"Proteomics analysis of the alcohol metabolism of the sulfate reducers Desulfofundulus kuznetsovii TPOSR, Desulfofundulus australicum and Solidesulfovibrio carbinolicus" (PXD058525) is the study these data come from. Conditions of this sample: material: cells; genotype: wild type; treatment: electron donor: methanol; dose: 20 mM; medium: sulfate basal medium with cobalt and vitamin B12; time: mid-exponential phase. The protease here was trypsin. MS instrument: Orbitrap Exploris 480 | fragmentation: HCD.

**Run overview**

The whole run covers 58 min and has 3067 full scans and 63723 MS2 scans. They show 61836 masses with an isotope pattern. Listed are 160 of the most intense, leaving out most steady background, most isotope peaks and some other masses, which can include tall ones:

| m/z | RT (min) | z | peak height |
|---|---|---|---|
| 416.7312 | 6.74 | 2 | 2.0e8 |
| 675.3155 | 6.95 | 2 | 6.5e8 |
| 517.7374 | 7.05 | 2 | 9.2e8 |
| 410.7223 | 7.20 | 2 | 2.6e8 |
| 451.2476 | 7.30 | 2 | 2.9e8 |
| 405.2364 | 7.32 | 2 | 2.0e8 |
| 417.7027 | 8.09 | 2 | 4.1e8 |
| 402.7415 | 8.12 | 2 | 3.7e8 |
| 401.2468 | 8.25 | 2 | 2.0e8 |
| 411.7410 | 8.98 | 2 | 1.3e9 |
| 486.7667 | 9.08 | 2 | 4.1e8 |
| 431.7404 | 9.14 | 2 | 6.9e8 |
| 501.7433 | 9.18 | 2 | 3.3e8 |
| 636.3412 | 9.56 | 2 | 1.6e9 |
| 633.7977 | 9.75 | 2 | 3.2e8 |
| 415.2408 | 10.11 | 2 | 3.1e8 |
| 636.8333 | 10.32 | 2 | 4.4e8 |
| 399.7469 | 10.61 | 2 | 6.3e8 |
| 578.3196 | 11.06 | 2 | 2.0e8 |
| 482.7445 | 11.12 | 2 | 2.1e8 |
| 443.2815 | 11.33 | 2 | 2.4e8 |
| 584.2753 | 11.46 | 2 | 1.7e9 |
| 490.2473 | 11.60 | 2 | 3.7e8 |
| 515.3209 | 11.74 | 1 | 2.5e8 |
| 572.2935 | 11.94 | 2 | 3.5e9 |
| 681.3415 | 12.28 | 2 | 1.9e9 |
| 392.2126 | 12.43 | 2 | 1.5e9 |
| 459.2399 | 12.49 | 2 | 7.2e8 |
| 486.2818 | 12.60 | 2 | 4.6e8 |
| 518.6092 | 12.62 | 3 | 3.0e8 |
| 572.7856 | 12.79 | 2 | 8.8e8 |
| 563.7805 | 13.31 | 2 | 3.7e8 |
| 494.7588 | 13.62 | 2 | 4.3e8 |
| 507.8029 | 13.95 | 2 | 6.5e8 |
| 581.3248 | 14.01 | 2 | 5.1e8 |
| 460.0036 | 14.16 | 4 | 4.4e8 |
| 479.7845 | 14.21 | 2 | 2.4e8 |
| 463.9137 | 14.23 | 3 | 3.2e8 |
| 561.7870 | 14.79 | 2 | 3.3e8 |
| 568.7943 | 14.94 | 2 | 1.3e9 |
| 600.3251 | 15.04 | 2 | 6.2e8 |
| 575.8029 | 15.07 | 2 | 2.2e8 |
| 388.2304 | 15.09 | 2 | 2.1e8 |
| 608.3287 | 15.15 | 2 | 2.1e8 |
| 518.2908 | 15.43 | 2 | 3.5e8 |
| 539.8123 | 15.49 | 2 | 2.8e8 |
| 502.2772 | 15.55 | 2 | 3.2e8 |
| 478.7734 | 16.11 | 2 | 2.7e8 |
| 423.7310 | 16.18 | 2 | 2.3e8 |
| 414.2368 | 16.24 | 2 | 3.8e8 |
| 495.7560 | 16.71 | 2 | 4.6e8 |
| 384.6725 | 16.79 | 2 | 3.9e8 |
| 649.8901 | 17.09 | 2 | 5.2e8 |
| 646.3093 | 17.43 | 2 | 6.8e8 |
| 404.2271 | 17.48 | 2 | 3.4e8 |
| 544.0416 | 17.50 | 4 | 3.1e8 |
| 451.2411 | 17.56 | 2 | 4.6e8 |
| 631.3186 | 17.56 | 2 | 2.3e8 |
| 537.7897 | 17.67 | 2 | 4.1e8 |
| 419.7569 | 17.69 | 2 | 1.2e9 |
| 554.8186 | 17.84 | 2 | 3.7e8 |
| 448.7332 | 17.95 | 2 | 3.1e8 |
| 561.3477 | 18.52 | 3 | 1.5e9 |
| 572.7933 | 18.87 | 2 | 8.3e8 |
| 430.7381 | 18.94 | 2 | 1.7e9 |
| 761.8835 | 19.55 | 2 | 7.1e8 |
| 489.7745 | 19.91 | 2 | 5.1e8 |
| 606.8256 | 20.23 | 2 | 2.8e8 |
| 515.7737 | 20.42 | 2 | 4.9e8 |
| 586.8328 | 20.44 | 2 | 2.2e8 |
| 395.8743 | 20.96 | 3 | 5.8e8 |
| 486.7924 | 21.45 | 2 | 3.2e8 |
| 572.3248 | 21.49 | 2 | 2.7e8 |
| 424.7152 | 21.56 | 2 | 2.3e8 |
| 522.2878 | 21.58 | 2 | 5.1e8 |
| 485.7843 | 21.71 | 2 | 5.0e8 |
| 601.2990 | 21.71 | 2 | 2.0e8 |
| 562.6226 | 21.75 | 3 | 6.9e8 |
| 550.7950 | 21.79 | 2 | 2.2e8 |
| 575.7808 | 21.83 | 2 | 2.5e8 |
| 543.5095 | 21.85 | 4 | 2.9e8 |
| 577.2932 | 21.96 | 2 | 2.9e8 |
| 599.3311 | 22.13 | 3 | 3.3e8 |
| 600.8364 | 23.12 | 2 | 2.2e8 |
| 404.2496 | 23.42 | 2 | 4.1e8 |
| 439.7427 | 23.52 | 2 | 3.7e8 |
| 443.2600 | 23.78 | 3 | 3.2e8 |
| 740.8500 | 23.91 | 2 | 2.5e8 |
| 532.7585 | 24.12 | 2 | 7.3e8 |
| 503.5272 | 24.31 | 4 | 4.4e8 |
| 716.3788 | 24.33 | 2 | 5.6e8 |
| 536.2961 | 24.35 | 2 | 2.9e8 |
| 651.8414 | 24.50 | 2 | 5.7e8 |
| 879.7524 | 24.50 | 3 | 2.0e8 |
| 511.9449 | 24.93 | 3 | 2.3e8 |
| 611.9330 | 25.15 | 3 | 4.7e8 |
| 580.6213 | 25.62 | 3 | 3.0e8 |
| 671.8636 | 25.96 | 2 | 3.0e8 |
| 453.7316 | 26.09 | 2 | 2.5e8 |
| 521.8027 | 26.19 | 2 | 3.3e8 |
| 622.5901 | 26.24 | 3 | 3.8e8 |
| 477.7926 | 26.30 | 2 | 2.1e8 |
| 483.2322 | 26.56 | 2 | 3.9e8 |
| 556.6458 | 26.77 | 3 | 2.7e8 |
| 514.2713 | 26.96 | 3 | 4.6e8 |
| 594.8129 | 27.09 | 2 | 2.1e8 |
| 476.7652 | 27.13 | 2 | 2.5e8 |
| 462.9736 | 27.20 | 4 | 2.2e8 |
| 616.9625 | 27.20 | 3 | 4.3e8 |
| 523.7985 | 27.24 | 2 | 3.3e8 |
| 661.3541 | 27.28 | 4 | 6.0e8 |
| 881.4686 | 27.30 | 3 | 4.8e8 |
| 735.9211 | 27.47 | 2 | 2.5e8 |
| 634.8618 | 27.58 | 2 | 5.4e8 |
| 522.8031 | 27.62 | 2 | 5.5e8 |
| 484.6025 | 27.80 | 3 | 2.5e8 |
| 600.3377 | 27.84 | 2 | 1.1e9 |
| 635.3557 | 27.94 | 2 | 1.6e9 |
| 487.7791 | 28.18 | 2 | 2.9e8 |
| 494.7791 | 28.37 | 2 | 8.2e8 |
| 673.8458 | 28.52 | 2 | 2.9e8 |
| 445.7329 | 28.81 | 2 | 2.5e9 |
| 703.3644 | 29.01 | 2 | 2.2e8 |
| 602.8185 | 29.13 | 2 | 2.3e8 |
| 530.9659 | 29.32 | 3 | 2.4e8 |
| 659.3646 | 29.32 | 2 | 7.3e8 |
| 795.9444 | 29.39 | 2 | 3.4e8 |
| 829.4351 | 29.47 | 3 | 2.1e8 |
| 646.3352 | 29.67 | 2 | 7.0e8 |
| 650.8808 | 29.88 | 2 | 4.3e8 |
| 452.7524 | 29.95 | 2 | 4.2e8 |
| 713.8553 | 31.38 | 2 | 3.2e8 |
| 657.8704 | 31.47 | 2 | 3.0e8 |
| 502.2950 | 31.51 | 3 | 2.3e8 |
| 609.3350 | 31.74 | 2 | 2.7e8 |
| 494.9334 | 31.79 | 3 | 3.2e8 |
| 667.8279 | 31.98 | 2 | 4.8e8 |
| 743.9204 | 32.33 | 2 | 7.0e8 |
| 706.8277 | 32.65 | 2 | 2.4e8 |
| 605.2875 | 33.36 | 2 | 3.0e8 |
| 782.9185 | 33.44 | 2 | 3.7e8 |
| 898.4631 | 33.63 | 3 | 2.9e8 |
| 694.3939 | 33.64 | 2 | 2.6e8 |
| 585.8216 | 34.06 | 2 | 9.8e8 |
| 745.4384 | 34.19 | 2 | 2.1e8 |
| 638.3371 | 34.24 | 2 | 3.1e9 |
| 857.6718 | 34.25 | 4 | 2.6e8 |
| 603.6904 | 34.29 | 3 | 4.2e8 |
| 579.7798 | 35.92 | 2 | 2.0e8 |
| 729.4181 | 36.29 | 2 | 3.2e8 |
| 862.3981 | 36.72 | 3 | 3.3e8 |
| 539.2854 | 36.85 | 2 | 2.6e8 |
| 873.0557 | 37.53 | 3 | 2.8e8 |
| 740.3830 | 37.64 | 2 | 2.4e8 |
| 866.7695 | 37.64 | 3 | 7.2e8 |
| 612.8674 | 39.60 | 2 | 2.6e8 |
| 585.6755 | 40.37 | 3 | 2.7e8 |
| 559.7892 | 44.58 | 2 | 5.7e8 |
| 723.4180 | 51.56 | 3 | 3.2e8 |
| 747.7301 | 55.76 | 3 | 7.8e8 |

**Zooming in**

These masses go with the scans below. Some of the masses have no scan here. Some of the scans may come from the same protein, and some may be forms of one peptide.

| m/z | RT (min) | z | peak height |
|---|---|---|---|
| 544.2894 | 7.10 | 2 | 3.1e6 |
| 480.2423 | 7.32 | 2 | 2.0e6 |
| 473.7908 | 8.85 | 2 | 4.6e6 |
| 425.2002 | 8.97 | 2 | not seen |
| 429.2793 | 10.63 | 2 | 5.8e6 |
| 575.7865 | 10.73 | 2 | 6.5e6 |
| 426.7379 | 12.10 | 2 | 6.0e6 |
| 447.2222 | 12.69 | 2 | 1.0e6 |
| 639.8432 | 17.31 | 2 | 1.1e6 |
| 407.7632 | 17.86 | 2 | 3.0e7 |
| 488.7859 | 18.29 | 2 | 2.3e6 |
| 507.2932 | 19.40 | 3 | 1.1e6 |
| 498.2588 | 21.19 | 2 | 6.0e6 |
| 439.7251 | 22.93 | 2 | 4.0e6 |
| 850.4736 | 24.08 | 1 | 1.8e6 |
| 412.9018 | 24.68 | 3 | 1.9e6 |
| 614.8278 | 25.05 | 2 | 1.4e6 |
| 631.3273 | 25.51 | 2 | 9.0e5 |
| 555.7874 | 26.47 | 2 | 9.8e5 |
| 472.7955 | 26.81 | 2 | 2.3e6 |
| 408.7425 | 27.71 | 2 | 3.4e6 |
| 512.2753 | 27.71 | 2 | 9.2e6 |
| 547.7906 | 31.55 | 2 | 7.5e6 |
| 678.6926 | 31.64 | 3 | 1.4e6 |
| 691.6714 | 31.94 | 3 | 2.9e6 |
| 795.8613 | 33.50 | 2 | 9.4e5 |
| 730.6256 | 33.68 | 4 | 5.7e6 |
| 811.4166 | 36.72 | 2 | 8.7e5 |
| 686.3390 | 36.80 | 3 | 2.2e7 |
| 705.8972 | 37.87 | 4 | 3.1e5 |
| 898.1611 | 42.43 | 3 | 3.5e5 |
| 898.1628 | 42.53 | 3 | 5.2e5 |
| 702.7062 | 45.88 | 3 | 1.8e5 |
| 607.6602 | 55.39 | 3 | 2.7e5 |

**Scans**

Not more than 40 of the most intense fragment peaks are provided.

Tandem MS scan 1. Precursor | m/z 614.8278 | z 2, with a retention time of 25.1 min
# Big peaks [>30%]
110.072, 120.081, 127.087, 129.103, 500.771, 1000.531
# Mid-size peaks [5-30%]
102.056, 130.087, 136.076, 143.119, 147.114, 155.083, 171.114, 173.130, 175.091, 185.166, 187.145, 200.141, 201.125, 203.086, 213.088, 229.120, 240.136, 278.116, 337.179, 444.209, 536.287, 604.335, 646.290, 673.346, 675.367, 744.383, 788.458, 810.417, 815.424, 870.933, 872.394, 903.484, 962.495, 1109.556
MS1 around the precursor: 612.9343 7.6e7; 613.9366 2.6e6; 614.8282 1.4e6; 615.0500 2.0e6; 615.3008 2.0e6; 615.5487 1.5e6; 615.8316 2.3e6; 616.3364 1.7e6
Peaks accounted for:
147.11 y_1 +K
604.34 y_5
675.37 y_6 +A
788.46 y_7 +L
903.48 y_8 +D
1000.53 y_9 +P
500.77 y_9^2
229.12 b_2 +VE
129.10 y_1-H2O
130.09 y_1-NH3
201.13 a_2
102.06 immonium E
Match: VEPDLAEQLSK
Est. probability: 99%
Looks chimeric with: AMAKEDPEKYNAFFAAHGQGFK, 4+, precursor 615.05. Ions: b_2 203.09, y_5 536.29, b_6 646.29, y_6 673.35, y_7 744.38, y_8 815.42, y_9 962.50, y_10 1109.56

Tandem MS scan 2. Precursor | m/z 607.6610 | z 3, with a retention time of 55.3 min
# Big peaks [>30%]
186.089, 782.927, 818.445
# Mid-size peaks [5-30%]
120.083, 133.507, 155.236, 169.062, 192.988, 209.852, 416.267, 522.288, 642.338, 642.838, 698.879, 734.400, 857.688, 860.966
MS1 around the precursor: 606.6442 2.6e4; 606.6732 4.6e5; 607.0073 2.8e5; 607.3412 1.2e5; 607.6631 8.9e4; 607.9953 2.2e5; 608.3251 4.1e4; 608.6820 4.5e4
Peaks accounted for:
416.27 y_4
642.34 y_11^2
698.88 y_12^2 +I
734.40 y_13^2 +A
782.93 y_14^2 +P
522.29 y_14^3
818.45 y_15^2 +A
186.09 b_2 +GQ
169.06 b_2-NH3
120.08 immonium F
642.84 y_11^2 M+1
Match: GQAPAIIFIDELDALGR plus a sodium ion in place of a proton (+21.982 Da), site not determined
Est. probability: 40%

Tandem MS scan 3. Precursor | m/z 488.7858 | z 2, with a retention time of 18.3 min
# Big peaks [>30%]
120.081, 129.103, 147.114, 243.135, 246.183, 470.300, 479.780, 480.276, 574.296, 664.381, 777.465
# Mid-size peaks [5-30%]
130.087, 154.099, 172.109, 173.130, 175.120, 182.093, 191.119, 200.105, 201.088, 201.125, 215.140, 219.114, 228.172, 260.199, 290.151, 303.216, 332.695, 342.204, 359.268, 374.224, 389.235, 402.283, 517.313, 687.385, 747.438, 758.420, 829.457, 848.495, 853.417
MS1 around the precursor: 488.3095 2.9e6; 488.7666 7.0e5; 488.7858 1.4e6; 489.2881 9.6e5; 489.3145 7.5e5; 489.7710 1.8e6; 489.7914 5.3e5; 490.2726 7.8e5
Peaks accounted for:
175.12 y_1 +R
303.22 y_2 +K
402.28 y_3 +V
517.31 y_4 +D
664.38 y_5 +F
332.70 y_5^2
777.47 y_6 +L
389.24 y_6^2
848.50 y_7 +A
200.11 b_2 +QA
182.09 b_2-H2O
172.11 a_2
479.78 prec-H2O^2
480.28 prec-NH3^2
120.08 immonium F
Match: QALFDVKR
Est. probability: 99%

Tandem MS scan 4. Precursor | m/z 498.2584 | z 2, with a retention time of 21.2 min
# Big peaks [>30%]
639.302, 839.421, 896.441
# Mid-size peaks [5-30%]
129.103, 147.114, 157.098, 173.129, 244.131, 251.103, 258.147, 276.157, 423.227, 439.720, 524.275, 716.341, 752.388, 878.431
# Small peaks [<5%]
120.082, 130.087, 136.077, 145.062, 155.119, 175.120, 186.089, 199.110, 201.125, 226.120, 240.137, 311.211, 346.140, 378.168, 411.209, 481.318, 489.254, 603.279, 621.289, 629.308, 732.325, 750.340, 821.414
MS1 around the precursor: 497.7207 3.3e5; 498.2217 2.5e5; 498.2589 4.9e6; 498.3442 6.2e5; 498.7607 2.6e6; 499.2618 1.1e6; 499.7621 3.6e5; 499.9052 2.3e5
Peaks accounted for:
147.11 y_1 +K
276.16 y_2 +E
423.23 y_3 +F
524.28 y_4 +T
639.30 y_5 +D
752.39 y_6 +L
839.42 y_7 +S
896.44 y_8 +G
157.10 b_2 +VG
244.13 b_3 +S
130.09 y_1-NH3
258.15 y_2-H2O
621.29 y_5-H2O
821.41 y_7-H2O
411.21 y_7-H2O^2
878.43 y_8-H2O
439.72 y_8-H2O^2
226.12 b_3-H2O
129.10 a_2
489.25 prec-H2O^2
145.06 int GS
173.13 int SL-CO
201.13 int SL
378.17 int TFE
120.08 immonium F
Match: VGSLDTFEK
Est. probability: 99%

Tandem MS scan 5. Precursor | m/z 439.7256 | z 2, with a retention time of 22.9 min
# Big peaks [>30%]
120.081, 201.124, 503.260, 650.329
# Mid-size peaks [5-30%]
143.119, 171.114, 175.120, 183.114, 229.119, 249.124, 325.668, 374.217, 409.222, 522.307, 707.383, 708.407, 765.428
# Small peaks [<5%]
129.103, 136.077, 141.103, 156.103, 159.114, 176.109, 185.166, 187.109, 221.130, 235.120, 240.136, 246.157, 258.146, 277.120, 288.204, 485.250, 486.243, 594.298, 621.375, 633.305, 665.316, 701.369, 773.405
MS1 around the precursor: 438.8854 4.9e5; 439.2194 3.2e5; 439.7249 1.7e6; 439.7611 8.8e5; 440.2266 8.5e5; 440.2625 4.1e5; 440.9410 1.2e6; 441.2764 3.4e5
Peaks accounted for:
175.12 y_1 +R
246.16 y_2 +A
374.22 y_3 +Q
503.26 y_4 +E
650.33 y_5 +F
325.67 y_5^2
229.12 b_2 +DL
485.25 y_4-H2O
633.31 y_5-NH3
201.12 a_2
249.12 int FE-CO
277.12 int FE
120.08 immonium F
Match: DLFEQAR
Est. probability: 99%
Looks chimeric with: LGSVLAYR, 2+, precursor 439.76. Ions: b_2 171.11, b_3 258.15, y_3 409.22, y_4 522.31, y_5 621.38, y_6 708.41, y_7 765.43

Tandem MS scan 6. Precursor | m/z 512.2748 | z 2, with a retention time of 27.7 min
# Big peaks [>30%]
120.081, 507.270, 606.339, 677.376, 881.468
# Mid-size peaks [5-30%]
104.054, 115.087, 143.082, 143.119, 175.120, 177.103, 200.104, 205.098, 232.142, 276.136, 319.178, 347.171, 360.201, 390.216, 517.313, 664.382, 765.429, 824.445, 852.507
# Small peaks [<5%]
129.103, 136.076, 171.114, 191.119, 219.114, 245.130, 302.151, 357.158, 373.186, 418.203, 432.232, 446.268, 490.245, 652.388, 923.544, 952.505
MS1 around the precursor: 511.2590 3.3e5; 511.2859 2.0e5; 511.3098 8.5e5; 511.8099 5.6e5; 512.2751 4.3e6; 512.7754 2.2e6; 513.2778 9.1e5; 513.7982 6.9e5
Peaks accounted for:
175.12 y_1 +R
232.14 y_2 +G
360.20 y_3 +Q
507.27 y_4 +F
606.34 y_5 +V
677.38 y_6 +A
824.45 y_7 +F
881.47 y_8 +G
952.51 y_9 +A
143.08 b_2 +AA
200.10 b_3 +G
347.17 b_4 +F
490.25 y_4-NH3
115.09 a_2
319.18 a_4
143.12 int AV-CO
171.11 int AV
177.10 int GF-CO
191.12 int FA-CO
205.10 int GF
219.11 int FA
276.14 int FQ
120.08 immonium F
Match: AAGFAVFQGR
Est. probability: 99%

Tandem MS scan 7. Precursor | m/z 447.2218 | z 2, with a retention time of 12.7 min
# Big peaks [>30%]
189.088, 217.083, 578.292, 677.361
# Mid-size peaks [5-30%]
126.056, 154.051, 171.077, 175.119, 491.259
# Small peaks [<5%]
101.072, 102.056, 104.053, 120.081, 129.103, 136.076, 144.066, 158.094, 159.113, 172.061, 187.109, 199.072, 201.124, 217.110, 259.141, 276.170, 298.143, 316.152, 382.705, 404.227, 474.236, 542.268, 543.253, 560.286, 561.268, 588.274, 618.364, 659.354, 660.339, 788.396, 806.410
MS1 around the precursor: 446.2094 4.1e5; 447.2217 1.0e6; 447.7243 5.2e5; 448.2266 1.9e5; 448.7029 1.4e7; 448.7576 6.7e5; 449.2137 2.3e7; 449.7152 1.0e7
Peaks accounted for: no ion series assigned
Match: unidentified

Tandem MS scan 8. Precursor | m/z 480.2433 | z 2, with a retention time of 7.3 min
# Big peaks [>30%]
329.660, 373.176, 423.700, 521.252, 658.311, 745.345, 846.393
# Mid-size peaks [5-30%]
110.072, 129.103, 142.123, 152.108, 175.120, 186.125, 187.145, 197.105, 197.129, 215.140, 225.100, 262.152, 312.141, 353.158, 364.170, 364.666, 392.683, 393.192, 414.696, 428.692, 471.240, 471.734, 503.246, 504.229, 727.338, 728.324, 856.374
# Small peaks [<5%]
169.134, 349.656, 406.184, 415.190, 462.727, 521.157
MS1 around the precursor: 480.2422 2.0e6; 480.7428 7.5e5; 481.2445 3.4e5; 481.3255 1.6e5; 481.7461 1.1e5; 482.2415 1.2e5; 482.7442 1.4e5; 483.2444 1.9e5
Peaks accounted for:
175.12 y_1 +R
262.15 y_2 +S
393.19 y_3 +M
521.25 y_4 +Q
658.31 y_5 +H
329.66 y_5^2
745.35 y_6 +S
373.18 y_6^2
846.39 y_7 +T
423.70 y_7^2
215.14 b_2 +LT
503.25 y_4-H2O
504.23 y_4-NH3
727.34 y_6-H2O
728.32 y_6-NH3
364.17 y_6-H2O^2
364.67 y_6-NH3^2
414.70 y_7-H2O^2
415.19 y_7-NH3^2
197.13 b_2-H2O
187.15 a_2
471.24 prec-H2O^2
471.73 prec-NH3^2
197.11 int SH-CO
225.10 int SH
353.16 int SHQ
110.07 immonium H
Match: LTSHQMSR
Est. probability: 99%

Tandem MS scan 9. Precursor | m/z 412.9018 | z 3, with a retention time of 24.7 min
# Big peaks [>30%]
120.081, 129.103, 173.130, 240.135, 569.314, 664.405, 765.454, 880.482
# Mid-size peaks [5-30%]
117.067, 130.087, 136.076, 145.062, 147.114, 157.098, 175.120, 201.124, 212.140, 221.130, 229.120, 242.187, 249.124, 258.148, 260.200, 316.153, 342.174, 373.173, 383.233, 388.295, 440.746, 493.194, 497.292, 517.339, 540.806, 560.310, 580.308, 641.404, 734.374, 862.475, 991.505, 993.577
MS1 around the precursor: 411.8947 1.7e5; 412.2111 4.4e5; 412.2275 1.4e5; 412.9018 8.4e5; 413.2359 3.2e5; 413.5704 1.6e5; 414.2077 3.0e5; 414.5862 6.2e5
Relative to scan 4, the neutral mass is about 241.18 Da heavier. Shared peaks include scan 4's b_2 and y_1. Moved by the same mass: that scan's y_2 to 517.34 (y_4 here), y_3 to 664.41 (y_5 here), y_4 to 765.45 (y_6 here), y_5 to 880.48 (y_7 here), y_6 to 993.58 (y_8 here).
Peaks accounted for:
147.11 y_1 +K
260.20 y_2 +L
388.30 y_3 +K
517.34 y_4 +E
664.41 y_5 +F
765.45 y_6 +T
383.23 y_6^2
880.48 y_7 +D
440.75 y_7^2
993.58 y_8 +L
497.29 y_8^2
540.81 y_9^2 +S
569.31 y_10^2 +G
157.10 b_2 +VG
130.09 y_1-NH3
242.19 y_2-H2O
862.48 y_7-H2O
560.31 y_10-H2O^2
129.10 a_2
117.07 int GS-CO
145.06 int GS
173.13 int SL-CO
201.12 int SL
221.13 int TF-CO
229.12 int LD
240.14 int EK-H2O
249.12 int TF
258.15 int EK
316.15 int SLD
373.17 int GSLD
493.19 int DTFE
120.08 immonium F
Match: VGSLDTFEKLK
Est. probability: 99%

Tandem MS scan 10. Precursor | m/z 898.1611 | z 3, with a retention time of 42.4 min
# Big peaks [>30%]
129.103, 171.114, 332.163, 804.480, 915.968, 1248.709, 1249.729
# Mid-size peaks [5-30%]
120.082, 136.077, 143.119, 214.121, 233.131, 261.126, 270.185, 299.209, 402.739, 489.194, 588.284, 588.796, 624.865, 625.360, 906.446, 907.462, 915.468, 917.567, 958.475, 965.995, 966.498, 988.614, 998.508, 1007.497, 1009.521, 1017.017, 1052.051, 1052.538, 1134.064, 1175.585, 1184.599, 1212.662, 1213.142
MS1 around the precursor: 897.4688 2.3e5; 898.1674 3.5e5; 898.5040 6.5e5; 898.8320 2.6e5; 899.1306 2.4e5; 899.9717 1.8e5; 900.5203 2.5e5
Peaks accounted for:
804.48 y_8
402.74 y_8^2
917.57 y_9 +L
988.61 y_10 +A
1248.71 y_12 +PY
624.87 y_12^2
171.11 b_2 +VA
270.19 b_3 +V
129.10 y_1-H2O
143.12 a_2
332.16 int APY
120.08 immonium F
136.08 immonium Y
Match: VAVPFDEVGFLAQAPYALPPAHGVVK
Est. probability: 60%

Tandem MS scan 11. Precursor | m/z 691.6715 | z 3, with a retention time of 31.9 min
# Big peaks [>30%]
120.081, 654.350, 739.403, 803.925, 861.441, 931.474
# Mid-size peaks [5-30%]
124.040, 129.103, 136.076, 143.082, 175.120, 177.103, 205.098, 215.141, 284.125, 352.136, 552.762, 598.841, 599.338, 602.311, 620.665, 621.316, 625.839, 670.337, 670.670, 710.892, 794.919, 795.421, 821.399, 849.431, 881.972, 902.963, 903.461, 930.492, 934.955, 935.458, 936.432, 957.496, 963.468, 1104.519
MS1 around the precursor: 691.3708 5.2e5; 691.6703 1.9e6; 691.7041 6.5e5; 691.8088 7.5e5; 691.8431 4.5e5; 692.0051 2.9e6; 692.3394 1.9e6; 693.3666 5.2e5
Peaks accounted for:
175.12 y_1 +R
625.84 y_10^2
654.35 y_11^2 +G
710.89 y_12^2 +L
739.40 y_13^2 +G
803.93 y_14^2 +E
861.44 y_15^2 +D
934.96 y_16^2 +M[+15.9949]
963.47 y_17^2 +G
205.10 b_2 +FG
352.14 b_3 +M[+15.9949]
957.50 y_8-NH3
794.92 y_14-H2O^2
902.96 y_16-CH4SO^2
931.47 y_17-CH4SO^2
177.10 a_2
670.34 prec-CH4SO^3
120.08 immonium F
136.08 immonium Y
670.67 prec-CH4SO^3 M+1
795.42 y_14-H2O^2 M+1
903.46 y_16-CH4SO^2 M+1
935.46 y_16^2 M+1
Match: FGM[+15.9949]DEGLGYIAFEAQRPR
Est. probability: 99%

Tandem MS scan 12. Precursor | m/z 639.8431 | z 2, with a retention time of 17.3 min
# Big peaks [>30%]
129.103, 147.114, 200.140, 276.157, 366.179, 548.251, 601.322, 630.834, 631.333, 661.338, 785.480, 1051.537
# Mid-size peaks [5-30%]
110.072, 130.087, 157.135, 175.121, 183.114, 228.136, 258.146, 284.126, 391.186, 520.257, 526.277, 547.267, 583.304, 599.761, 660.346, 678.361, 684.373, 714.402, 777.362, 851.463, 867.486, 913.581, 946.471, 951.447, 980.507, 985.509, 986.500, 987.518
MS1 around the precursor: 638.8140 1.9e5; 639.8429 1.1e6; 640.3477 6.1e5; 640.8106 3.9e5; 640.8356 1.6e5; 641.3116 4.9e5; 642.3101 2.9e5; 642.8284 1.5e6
Peaks accounted for:
147.11 y_1 +K
276.16 y_2 +E
391.19 y_3 +D
601.32 y_5 +PL
714.40 y_6 +L
851.46 y_7 +H
980.51 y_8 +E
1051.54 y_9 +A
526.28 y_9^2
228.14 b_2 +QV
678.36 b_6
129.10 y_1-H2O
130.09 y_1-NH3
258.15 y_2-H2O
583.30 y_5-H2O
547.27 b_5-H2O
548.25 b_5-NH3
660.35 b_6-H2O
661.34 b_6-NH3
985.51 b_9-H2O
986.50 b_9-NH3
200.14 a_2
630.83 prec-H2O^2
631.33 prec-NH3^2
110.07 immonium H
Match: QVAEHLPLDEK
Est. probability: 99%

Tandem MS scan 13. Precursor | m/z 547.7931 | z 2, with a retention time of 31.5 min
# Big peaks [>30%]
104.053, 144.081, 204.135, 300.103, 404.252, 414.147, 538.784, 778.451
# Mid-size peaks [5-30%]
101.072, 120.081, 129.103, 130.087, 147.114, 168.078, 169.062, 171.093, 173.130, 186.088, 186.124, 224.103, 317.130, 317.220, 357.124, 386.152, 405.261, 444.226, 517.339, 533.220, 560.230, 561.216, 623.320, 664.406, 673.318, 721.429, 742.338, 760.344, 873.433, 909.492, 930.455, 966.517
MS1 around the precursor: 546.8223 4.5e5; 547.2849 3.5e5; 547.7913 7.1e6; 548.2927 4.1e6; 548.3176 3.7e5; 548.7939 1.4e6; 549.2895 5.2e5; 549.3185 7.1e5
Peaks accounted for:
147.11 y_1 +K
204.14 y_2 +G
317.22 y_3 +I
404.25 y_4 +S
517.34 y_5 +L
664.41 y_6 +F
721.43 y_7 +G
778.45 y_8 +G
909.49 y_9 +M
966.52 y_10 +G
186.09 b_2 +QG
317.13 b_3 +M
129.10 y_1-H2O
130.09 y_1-NH3
186.12 y_2-H2O
168.08 b_2-H2O
169.06 b_2-NH3
300.10 b_3-NH3
357.12 b_4-NH3
414.15 b_5-NH3
560.23 b_6-H2O
561.22 b_6-NH3
673.32 b_7-H2O
760.34 b_8-H2O
873.43 b_9-H2O
930.46 b_10-H2O
101.07 a_1
538.78 prec-H2O^2
104.05 immonium M
120.08 immonium F
Match: QGMGGFLSIGK
Est. probability: 99%

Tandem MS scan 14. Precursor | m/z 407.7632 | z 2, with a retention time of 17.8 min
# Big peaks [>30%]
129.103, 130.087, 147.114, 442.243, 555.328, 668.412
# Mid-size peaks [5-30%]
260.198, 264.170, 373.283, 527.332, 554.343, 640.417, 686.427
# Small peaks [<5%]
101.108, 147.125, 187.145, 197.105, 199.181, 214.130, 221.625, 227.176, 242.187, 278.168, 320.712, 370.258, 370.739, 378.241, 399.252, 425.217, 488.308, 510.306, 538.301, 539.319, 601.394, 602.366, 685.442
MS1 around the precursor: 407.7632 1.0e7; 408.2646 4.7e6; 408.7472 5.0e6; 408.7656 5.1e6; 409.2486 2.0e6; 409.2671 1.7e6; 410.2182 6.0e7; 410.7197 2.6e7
Peaks accounted for:
147.11 y_1 +K
260.20 y_2 +L
373.28 y_3 +I
488.31 y_4 +D
601.39 y_5 +L
214.13 b_2 +GR
442.24 b_4 +LD
221.63 b_4^2
555.33 b_5 +I
278.17 b_5^2
668.41 b_6 +L
129.10 y_1-H2O
130.09 y_1-NH3
242.19 y_2-H2O
370.74 y_6-NH3^2
197.11 b_2-NH3
425.22 b_4-NH3
538.30 b_5-NH3
527.33 a_5
640.42 a_6
399.25 prec-NH3^2
199.18 int IL-CO
227.18 int IL
101.11 immonium K
Match: GRLDILK
Est. probability: 99%

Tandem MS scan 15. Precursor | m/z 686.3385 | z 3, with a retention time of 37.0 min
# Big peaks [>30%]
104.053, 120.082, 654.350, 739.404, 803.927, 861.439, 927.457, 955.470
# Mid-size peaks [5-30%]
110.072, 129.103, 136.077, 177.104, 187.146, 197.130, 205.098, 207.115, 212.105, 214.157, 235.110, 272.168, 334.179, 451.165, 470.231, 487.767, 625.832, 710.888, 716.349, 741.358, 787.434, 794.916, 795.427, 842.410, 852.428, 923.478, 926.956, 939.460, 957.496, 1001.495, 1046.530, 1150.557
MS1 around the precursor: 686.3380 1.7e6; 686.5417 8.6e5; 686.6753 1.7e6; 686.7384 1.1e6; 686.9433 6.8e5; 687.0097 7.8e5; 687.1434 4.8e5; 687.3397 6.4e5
Compared with scan 11, the neutral mass is about 16.00 Da lighter. The peaks in common include scan 11's b_2, y_10^2, y_11^2, y_12^2, y_13^2, y_14^2 and y_15^2. Shifted by that mass, divided by the ion's charge: scan 11's y_16^2 to 926.96, y_17^2 to 955.47.
Peaks accounted for:
272.17 y_2 +PR
487.77 y_8^2
625.83 y_10^2 +YI
654.35 y_11^2 +G
710.89 y_12^2 +L
739.40 y_13^2 +G
803.93 y_14^2 +E
861.44 y_15^2 +D
926.96 y_16^2 +M
955.47 y_17^2 +G
205.10 b_2 +FG
451.17 b_4 +MD
957.50 y_8-NH3
794.92 y_14-H2O^2
852.43 y_15-H2O^2
177.10 a_2
334.18 int LGY
104.05 immonium M
120.08 immonium F
136.08 immonium Y
927.46 y_16^2 M+1
Match: FGMDEGLGYIAFEAQRPR
Est. probability: 99%
Looks chimeric with: QITDLLDAAGMKYHVYDETIPNPTDENVHK, 5+, precursor 686.34. Ions: y_6 741.36, y_7 842.41, y_8 939.46, y_10 1150.56

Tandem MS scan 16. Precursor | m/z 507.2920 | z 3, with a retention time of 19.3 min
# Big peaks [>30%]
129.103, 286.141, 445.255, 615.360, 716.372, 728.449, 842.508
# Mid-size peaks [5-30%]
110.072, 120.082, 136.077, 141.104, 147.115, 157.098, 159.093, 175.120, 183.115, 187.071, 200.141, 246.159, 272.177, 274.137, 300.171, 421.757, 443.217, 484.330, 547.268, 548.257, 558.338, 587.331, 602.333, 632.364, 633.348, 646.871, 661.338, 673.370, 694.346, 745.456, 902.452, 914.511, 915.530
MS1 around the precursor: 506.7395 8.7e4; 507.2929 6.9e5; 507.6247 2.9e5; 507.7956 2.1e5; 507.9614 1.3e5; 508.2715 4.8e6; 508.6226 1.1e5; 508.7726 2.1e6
Against scan 12, this peptide measures about 241.18 Da heavier. The peaks in common include that scan's y_1. Shifted by that mass, divided by the ion's charge: that scan's y_3 to 632.36 (y_5 here), y_5 to 842.51 (y_7 here), y_9^2 to 646.87 (y_11^2 here).
Peaks accounted for:
147.12 y_1 +K
632.36 y_5
745.46 y_6 +L
842.51 y_7 +P
421.76 y_7^2
646.87 y_11^2
129.10 y_1-H2O
547.27 b_5-H2O
548.26 b_5-NH3
274.14 b_5-H2O^2
661.34 b_6-NH3
200.14 a_2
110.07 immonium H
Match: QVAEHLPLDEKLK
Est. probability: 90%

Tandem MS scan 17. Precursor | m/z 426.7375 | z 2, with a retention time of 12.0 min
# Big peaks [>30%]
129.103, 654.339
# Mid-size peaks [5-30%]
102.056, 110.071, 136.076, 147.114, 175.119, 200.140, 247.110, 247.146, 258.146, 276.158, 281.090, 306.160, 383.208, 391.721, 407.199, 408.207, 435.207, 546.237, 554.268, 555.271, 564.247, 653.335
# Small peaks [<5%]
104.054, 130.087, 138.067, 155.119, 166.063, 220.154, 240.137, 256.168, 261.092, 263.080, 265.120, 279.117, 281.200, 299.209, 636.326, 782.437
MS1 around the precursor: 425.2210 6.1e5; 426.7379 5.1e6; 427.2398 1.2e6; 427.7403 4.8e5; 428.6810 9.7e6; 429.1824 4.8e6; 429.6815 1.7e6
Peaks accounted for:
147.11 y_1 +K
276.16 y_2 +E
407.20 y_3 +M
554.27 y_4 +F
653.34 y_5 +V
200.14 b_2 +AK
299.21 b_3 +V
129.10 y_1-H2O
130.09 y_1-NH3
258.15 y_2-H2O
281.20 b_3-H2O
102.06 immonium E
104.05 immonium M
Match: AKVFMEK
Est. probability: 99%

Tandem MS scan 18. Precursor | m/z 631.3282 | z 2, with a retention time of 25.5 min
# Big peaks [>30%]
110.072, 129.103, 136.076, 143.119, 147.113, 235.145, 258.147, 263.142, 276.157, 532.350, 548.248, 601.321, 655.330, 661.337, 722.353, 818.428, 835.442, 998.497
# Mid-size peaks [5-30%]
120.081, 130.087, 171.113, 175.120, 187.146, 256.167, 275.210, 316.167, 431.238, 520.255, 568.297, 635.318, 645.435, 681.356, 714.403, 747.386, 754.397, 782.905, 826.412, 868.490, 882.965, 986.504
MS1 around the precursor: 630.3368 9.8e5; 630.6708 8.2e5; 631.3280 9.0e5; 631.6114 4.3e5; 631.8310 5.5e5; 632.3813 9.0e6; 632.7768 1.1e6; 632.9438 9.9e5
Against scan 12, the neutral mass is about 17.03 Da lighter. The peaks in common include that scan's y_1, y_2, y_5 and y_6. Moved by the same mass: scan 12's b_6 to 661.34.
Peaks accounted for:
147.11 y_1 +K
276.16 y_2 +E
601.32 y_5 +PLD
714.40 y_6 +L
548.25 b_5
661.34 b_6 +L
986.50 b_9 +PLD
129.10 y_1-H2O
130.09 y_1-NH3
258.15 y_2-H2O
520.26 a_5
110.07 immonium H
Match: [-17.0265]-QVAEHLPLDEK
Est. probability: 90%
Looks chimeric with: AALAAMGHDALLVSHAANR, 3+, precursor 630.34. Ions: y_1 175.12, b_3 256.17, y_4 431.24, y_5 568.30, y_6 655.33, y_7 754.40

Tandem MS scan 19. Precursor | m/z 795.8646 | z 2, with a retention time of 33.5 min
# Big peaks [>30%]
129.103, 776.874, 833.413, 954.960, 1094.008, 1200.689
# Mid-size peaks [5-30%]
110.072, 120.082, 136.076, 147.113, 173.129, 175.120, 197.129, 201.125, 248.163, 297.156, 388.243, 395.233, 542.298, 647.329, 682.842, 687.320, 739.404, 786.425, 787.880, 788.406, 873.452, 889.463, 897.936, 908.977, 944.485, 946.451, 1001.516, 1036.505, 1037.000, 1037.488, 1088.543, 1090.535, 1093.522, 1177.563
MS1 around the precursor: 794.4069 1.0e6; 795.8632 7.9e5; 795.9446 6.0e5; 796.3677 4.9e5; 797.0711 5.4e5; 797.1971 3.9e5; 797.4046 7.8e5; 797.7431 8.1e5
Peaks accounted for:
147.11 y_1 +K
248.16 y_2 +T
395.23 y_3 +F
542.30 y_4 +F
786.43 y_6 +PF
873.45 y_7 +S
944.49 y_8 +A
1001.52 y_9 +G
1088.54 y_10 +S
129.10 y_1-H2O
120.08 immonium F
Match: SDN[+0.9840]GQSGASPFFFTK
Est. probability: 85%

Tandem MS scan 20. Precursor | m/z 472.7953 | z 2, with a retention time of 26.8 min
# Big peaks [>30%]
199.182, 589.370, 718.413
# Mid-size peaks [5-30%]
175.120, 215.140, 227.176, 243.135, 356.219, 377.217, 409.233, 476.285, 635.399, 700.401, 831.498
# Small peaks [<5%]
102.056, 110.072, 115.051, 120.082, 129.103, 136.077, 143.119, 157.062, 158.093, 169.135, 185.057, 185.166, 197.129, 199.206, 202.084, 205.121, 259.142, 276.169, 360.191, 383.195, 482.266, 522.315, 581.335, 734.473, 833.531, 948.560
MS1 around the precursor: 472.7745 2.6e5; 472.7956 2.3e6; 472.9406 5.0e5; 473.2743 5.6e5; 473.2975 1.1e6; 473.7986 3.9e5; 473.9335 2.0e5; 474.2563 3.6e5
Peaks accounted for:
175.12 y_1 +R
276.17 y_2 +T
377.22 y_3 +T
476.29 y_4 +V
589.37 y_5 +L
718.41 y_6 +E
831.50 y_7 +L
227.18 b_2 +LL
356.22 b_3 +E
158.09 y_1-NH3
259.14 y_2-NH3
360.19 y_3-NH3
700.40 y_6-H2O
199.18 a_2
215.14 int LE-CO
243.14 int LE
102.06 immonium E
Match: LLELVTTR
Est. probability: 99%

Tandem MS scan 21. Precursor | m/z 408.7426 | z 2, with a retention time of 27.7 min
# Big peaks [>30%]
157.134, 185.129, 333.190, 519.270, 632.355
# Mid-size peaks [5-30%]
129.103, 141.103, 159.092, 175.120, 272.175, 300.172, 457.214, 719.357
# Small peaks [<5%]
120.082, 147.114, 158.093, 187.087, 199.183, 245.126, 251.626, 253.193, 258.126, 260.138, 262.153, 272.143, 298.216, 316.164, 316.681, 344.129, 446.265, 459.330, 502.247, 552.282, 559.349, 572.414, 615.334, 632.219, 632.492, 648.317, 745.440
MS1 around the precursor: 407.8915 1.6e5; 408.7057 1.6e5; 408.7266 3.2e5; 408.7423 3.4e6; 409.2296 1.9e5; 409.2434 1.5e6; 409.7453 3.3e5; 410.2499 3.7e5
Peaks accounted for:
175.12 y_1 +R
262.15 y_2 +S
333.19 y_3 +A
519.27 y_4 +W
260.14 y_4^2
632.36 y_5 +L
316.68 y_5^2
745.44 y_6 +L
185.13 b_2 +AL
298.22 b_3 +L
158.09 y_1-NH3
245.13 y_2-NH3
316.16 y_3-NH3
502.25 y_4-NH3
251.63 y_4-NH3^2
615.33 y_5-NH3
157.13 a_2
258.13 int WA
272.18 int LW-CO
300.17 int LW
159.09 immonium W
Match: ALLWASR
Est. probability: 99%

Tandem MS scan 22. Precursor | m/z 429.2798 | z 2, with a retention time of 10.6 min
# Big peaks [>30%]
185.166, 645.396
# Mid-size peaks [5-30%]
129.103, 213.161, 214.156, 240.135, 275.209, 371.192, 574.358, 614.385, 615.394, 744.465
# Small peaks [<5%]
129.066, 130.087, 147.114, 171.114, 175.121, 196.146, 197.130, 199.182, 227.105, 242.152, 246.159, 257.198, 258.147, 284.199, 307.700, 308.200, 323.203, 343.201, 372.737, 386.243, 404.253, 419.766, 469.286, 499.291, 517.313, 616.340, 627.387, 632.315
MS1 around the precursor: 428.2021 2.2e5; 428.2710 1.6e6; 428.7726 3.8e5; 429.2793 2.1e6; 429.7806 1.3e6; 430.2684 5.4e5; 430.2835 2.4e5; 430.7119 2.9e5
Peaks accounted for:
147.11 y_1 +K
275.21 y_2 +K
404.25 y_3 +E
574.36 y_5 +GL
645.40 y_6 +A
323.20 y_6^2
744.47 y_7 +V
372.74 y_7^2
213.16 b_2 +IV
284.20 b_3 +A
129.10 y_1-H2O
130.09 y_1-NH3
257.20 y_2-H2O
386.24 y_3-H2O
627.39 y_6-H2O
185.17 a_2
129.07 int AG
171.11 int VA
240.14 int EK-H2O
242.15 int AGL
258.15 int EK
371.19 int AGLE
Match: IVAGLEKK
Est. probability: 99%

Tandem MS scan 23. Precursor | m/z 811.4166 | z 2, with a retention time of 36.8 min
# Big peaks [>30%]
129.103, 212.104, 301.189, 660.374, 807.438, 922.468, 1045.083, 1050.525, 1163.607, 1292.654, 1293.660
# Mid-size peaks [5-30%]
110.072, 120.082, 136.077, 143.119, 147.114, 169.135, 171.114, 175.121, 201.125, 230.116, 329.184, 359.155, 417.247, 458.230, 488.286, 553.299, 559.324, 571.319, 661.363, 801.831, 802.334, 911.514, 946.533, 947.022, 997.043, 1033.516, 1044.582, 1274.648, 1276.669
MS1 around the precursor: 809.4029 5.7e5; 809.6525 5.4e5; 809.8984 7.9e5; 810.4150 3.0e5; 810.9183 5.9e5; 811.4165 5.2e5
Peaks accounted for:
175.12 y_1 +R
417.25 y_3 +IE
488.29 y_4 +A
559.32 y_5 +A
660.37 y_6 +T
807.44 y_7 +F
922.47 y_8 +D
1050.53 y_9 +Q
1163.61 y_10 +L
1292.65 y_11 +E
230.12 b_3 +ASA
329.18 b_4 +V
458.23 b_5 +E
571.32 b_6 +L
1033.52 y_9-NH3
1274.65 y_11-H2O
212.10 b_3-H2O
553.30 b_6-H2O
301.19 a_4
143.12 int AV-CO
171.11 int AV
120.08 immonium F
1293.66 y_11 M+1
Match: ASAVELQDFTAAIER via the M+1 peak
Est. probability: 99%

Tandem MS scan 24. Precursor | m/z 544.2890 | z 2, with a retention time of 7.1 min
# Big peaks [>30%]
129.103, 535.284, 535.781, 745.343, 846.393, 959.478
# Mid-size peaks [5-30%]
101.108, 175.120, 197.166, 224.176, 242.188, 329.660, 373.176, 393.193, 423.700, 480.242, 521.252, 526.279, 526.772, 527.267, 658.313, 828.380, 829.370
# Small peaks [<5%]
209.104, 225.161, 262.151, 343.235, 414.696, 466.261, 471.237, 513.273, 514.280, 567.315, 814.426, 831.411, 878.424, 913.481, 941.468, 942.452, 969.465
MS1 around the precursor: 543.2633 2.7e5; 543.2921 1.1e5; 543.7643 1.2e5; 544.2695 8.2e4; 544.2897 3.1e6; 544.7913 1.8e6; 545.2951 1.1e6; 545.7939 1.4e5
Compared with scan 8, the neutral mass is about 128.09 Da heavier. Recurring here: that scan's y_3, y_4, y_5, y_5^2, y_6, y_6^2, y_7 and y_7^2. Shifted by that mass: scan 8's b_2 to 343.24 (b_3 here).
Peaks accounted for:
175.12 y_1 +R
262.15 y_2 +S
393.19 y_3 +M
521.25 y_4 +Q
658.31 y_5 +H
329.66 y_5^2
745.34 y_6 +S
373.18 y_6^2
846.39 y_7 +T
423.70 y_7^2
959.48 y_8 +L
480.24 y_8^2
242.19 b_2 +KL
343.24 b_3 +T
828.38 y_7-H2O
829.37 y_7-NH3
414.70 y_7-H2O^2
941.47 y_8-H2O
942.45 y_8-NH3
471.24 y_8-H2O^2
224.18 b_2-H2O
225.16 b_2-NH3
101.11 a_1
535.28 prec-H2O^2
535.78 prec-NH3^2
Match: KLTSHQMSR
Est. probability: 99%

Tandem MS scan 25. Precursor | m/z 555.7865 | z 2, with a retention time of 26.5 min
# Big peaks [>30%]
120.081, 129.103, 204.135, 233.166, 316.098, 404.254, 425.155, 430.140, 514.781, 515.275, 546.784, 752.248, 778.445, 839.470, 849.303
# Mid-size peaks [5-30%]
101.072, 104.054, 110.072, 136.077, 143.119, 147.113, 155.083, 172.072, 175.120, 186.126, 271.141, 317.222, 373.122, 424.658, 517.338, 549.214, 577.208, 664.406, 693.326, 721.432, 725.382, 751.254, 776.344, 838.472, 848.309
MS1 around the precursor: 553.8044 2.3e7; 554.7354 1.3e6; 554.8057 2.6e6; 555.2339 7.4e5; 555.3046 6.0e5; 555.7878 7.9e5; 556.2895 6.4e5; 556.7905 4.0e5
Against scan 13, this peptide measures about 15.99 Da heavier. Shared peaks include that scan's y_1, y_2, y_3, y_4, y_5, y_6, y_7 and y_8.
Peaks accounted for:
147.11 y_1 +K
204.14 y_2 +G
317.22 y_3 +I
404.25 y_4 +S
517.34 y_5 +L
664.41 y_6 +F
721.43 y_7 +G
778.45 y_8 +G
129.10 y_1-H2O
186.13 y_2-H2O
316.10 b_3-NH3
373.12 b_4-NH3
430.14 b_5-NH3
577.21 b_6-NH3
776.34 b_8-H2O
101.07 a_1
546.78 prec-H2O^2
104.05 immonium M
120.08 immonium F
Match: QGM[+15.9949]GGFLSIGK
Est. probability: 99%

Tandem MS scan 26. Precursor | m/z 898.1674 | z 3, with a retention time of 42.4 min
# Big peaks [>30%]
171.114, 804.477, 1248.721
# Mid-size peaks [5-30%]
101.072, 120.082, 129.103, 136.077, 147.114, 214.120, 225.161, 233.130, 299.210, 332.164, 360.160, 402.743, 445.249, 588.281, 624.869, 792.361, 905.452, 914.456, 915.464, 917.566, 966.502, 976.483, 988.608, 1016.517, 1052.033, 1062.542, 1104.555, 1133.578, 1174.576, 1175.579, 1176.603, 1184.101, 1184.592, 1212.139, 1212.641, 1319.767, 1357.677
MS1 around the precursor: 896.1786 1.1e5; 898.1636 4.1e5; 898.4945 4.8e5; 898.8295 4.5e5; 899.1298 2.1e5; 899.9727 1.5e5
Peaks accounted for:
147.11 y_1 +K
804.48 y_8
402.74 y_8^2
917.57 y_9 +L
988.61 y_10 +A
1248.72 y_12 +PY
624.87 y_12^2
1319.77 y_13 +A
1212.14 y_23^2
171.11 b_2 +VA
914.46 b_9
129.10 y_1-H2O
332.16 int APY
360.16 int PFD
445.25 int PYAL
101.07 immonium Q
120.08 immonium F
136.08 immonium Y
1212.64 y_23^2 M+1
Match: VAVPFDEVGFLAQAPYALPPAHGVVK
Est. probability: 90%

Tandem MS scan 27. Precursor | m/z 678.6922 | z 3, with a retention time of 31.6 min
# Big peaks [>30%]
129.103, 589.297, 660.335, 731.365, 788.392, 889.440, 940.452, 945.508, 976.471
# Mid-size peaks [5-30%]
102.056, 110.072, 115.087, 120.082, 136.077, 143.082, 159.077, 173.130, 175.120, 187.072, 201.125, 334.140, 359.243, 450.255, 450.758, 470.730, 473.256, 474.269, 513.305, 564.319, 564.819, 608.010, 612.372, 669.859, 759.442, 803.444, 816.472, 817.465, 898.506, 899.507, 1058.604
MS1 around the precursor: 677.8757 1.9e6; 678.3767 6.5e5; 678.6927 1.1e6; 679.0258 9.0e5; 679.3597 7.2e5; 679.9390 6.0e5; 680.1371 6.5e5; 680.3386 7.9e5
Peaks accounted for:
175.12 y_1 +R
359.24 y_3 +LA
474.27 y_4 +D
589.30 y_5 +D
660.34 y_6 +A
731.37 y_7 +A
788.39 y_8 +G
889.44 y_9 +T
976.47 y_10 +S
143.08 b_2 +AA
513.31 b_5 +EKL
612.37 b_6 +V
759.44 b_7 +F
816.47 b_8 +G
945.51 b_9 +E
473.26 b_9^2
1058.60 b_10 +L
564.32 b_11-H2O^2
115.09 a_2
159.08 int TG
173.13 int LS-CO
187.07 int GE
201.13 int LS
334.14 int FGE
102.06 immonium E
120.08 immonium F
564.82 b_11-H2O^2 M+1
Match: AAEKLVFGELSTGAADDLAR
Est. probability: 99%

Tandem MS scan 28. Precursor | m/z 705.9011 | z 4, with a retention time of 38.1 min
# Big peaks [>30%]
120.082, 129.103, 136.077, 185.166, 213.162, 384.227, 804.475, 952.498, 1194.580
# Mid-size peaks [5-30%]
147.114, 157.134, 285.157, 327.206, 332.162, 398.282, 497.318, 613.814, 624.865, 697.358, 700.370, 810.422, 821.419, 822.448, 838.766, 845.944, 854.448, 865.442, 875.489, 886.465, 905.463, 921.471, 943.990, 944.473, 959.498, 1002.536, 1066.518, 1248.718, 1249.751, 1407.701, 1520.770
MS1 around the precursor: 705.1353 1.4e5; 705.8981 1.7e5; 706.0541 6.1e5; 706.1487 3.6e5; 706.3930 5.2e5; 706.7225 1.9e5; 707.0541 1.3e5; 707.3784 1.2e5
Against scan 26, the neutral mass is about 128.09 Da heavier. Recurring here: scan 26's y_1, y_8, y_12 and y_12^2.
Peaks accounted for:
147.11 y_1 +K
804.48 y_8
1248.72 y_12
624.87 y_12^2
398.28 b_4
886.47 b_8
952.50 b_18^2
129.10 y_1-H2O
943.99 b_18-NH3^2
332.16 int APY
384.23 int LAQA
120.08 immonium F
136.08 immonium Y
Match: KVAVPFDEVGFLAQAPYALPPAHGVVK
Est. probability: 60%
Looks chimeric with: IVGGVAVINVGAATETEMKEK, 3+, precursor 706.05. Ions: b_2 213.16, b_4 327.21, y_9 1066.52, y_11 1194.58, y_14 1520.77

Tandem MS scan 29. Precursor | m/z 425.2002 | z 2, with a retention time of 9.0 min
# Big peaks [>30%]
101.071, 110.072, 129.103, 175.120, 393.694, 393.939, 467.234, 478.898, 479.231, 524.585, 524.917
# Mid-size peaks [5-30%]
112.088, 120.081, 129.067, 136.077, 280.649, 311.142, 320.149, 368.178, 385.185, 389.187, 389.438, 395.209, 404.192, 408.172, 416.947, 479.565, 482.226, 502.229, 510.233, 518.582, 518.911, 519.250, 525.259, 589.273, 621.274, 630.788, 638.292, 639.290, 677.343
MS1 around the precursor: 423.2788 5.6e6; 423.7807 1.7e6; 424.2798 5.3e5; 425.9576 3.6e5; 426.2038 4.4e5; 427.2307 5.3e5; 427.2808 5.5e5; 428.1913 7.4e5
Peaks accounted for:
175.12 y_1 +R
395.21 y_3 +YG
510.23 y_4 +D
638.29 y_5 +Q
368.18 y_6^2 +P
621.27 y_5-NH3
311.14 y_5-NH3^2
101.07 immonium Q
112.09 immonium R-NH3
136.08 immonium Y
Match: NPQDYGR
Est. probability: 95%

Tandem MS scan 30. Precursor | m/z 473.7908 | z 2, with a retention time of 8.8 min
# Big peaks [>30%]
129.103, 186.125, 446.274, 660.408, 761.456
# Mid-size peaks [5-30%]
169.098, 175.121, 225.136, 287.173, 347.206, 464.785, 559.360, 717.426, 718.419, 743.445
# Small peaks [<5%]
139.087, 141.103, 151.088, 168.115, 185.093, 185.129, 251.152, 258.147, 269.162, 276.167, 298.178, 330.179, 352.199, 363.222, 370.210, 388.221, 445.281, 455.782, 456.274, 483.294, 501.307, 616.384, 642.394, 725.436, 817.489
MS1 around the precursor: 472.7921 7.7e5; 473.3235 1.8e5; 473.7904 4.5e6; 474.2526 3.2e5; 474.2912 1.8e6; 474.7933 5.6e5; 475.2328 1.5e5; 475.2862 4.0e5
Peaks accounted for:
175.12 y_1 +R
276.17 y_2 +T
347.21 y_3 +A
446.27 y_4 +V
559.36 y_5 +I
660.41 y_6 +T
761.46 y_7 +T
445.28 y_8^2 +K
186.13 b_2 +GK
287.17 b_3 +T
388.22 b_4 +T
501.31 b_5 +I
330.18 y_3-NH3
642.39 y_6-H2O
743.45 y_7-H2O
168.12 b_2-H2O
169.10 b_2-NH3
269.16 b_3-H2O
370.21 b_4-H2O
483.29 b_5-H2O
464.79 prec-H2O^2
Match: GKTTIVATR
Est. probability: 99%

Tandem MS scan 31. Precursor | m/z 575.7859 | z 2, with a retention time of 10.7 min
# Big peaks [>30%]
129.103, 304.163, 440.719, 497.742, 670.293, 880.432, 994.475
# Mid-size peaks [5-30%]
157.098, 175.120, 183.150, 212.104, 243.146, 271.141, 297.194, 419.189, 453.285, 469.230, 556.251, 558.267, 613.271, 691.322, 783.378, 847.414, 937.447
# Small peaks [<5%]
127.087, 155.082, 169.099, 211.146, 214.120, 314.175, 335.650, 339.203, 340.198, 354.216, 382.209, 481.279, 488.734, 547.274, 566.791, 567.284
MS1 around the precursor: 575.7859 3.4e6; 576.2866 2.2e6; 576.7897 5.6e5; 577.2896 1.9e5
Peaks accounted for:
175.12 y_1 +R
304.16 y_2 +E
419.19 y_3 +D
556.25 y_4 +H
613.27 y_5 +G
670.29 y_6 +G
335.65 y_6^2
783.38 y_7 +I
880.43 y_8 +P
440.72 y_8^2
937.45 y_9 +G
469.23 y_9^2
994.48 y_10 +G
497.74 y_10^2
547.27 y_11^2 +V
157.10 b_2 +GV
214.12 b_3 +G
271.14 b_4 +G
481.28 b_6 +PI
847.41 b_10
488.73 b_11^2 +E
129.10 a_2
243.15 a_4
453.29 a_6
127.09 int GP-CO
155.08 int GP
183.15 int PI-CO
211.15 int PI
212.10 int GGP
Match: GVGGPIGGHDER
Est. probability: 99%

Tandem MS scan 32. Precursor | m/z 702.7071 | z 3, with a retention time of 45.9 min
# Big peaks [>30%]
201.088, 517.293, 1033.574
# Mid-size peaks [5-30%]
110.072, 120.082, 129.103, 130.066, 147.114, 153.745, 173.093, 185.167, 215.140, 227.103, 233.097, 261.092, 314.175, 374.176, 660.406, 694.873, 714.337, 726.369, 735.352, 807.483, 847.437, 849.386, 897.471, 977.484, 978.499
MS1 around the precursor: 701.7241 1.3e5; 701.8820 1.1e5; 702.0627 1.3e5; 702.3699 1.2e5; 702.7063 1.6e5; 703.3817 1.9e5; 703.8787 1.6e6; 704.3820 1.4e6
Peaks accounted for:
735.35 y_6
849.39 y_7 +N
977.48 y_8 +K
726.37 y_12^2
847.44 y_14^2 +EI
201.09 b_2 +AE
314.18 b_3 +L
173.09 a_2
120.08 immonium F
Match: AELVEIVDFLKNPQDYGR
Est. probability: 90%

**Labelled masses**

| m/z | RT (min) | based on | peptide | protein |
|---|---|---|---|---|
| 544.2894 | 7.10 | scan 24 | KLTSHQMSR | Histidine kinase (A0A4V0YRC8) |
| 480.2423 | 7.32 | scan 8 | LTSHQMSR | Histidine kinase (A0A4V0YRC8) |
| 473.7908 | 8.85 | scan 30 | GKTTIVATR | ftsH |
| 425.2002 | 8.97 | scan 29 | NPQDYGR | ftsH |
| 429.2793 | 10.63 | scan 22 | IVAGLEKK | ftsH |
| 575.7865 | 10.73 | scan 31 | GVGGPIGGHDER | ftsH |
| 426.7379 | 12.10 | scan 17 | AKVFMEK | ftsH |
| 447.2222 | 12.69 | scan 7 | no label | - |
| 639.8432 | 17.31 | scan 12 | QVAEHLPLDEK | Histidine kinase (A0A4V0YRC8) |
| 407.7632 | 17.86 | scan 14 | GRLDILK | ftsH |
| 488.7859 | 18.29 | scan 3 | QALFDVKR | Histidine kinase (A0A4V0YRC8) |
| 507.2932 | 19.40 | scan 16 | QVAEHLPLDEKLK | Histidine kinase (A0A4V0YRC8) |
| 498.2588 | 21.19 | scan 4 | VGSLDTFEK | Histidine kinase (A0A4V0YRC8) |
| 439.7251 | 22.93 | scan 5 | DLFEQAR | ftsH |
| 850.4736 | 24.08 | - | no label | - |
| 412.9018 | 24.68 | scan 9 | VGSLDTFEKLK | Histidine kinase (A0A4V0YRC8) |
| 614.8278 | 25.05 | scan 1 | VEPDLAEQLSK | ftsH |
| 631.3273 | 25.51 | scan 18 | [-17.0265]-QVAEHLPLDEK | Histidine kinase (A0A4V0YRC8) |
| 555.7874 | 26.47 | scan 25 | QGM[+15.9949]GGFLSIGK | ftsH |
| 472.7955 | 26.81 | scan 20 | LLELVTTR | Histidine kinase (A0A4V0YRC8) |
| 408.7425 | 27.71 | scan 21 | ALLWASR | Histidine kinase (A0A4V0YRC8) |
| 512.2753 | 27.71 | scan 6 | AAGFAVFQGR | Histidine kinase (A0A4V0YRC8) |
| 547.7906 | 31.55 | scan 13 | QGMGGFLSIGK | ftsH |
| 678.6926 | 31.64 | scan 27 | AAEKLVFGELSTGAADDLAR | ftsH |
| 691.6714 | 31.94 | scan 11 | FGM[+15.9949]DEGLGYIAFEAQRPR | ftsH |
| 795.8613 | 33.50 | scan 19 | SDN[+0.9840]GQSGASPFFFTK | Histidine kinase (A0A4V0YRC8) |
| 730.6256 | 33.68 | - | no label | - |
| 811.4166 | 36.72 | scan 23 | ASAVELQDFTAAIER via the M+1 peak | ftsH |
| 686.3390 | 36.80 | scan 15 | FGMDEGLGYIAFEAQRPR | ftsH |
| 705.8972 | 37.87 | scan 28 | KVAVPFDEVGFLAQAPYALPPAHGVVK (uncertain) | Histidine kinase (A0A4V0YRC8), if the peptide is right |
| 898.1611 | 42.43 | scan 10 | VAVPFDEVGFLAQAPYALPPAHGVVK (uncertain) | Histidine kinase (A0A4V0YRC8), if the peptide is right |
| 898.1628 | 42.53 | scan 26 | VAVPFDEVGFLAQAPYALPPAHGVVK | Histidine kinase (A0A4V0YRC8) |
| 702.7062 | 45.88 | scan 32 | AELVEIVDFLKNPQDYGR | ftsH |
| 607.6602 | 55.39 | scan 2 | GQAPAIIFIDELDALGR and a sodium ion in place of a proton (+21.982 Da), position not fixed by the fragments (only a guess) | ftsH, if the peptide is right |

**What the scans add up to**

- Scans 1, 5, 11, 13, 14, 15, 17, 22, 23, 25, 27, 29, 30, 31 and 32: 13 peptides of ATP-dependent zinc metalloprotease FtsH (ftsH, A0A4P6HJ08, Solidesulfovibrio carbinolicus). These scans cover residues 70-89, 131-141, 144-150, 167-184, 240-246, 266-277, 332-338, 383-405, 481-500 and 512-529 of its 609 residues. Scan 2 may belong here too.
- Scans 3, 4, 6, 8, 9, 12, 16, 18, 19, 20, 21, 24 and 26: 12 peptides of Histidine kinase (C3Y92_19755, A0A4V0YRC8, Solidesulfovibrio carbinolicus). These scans cover residues 2-24, 72-97, 165-192, 204-212, 305-312 and 342-354 of its 429 residues. Scans 10 and 28 may belong here too.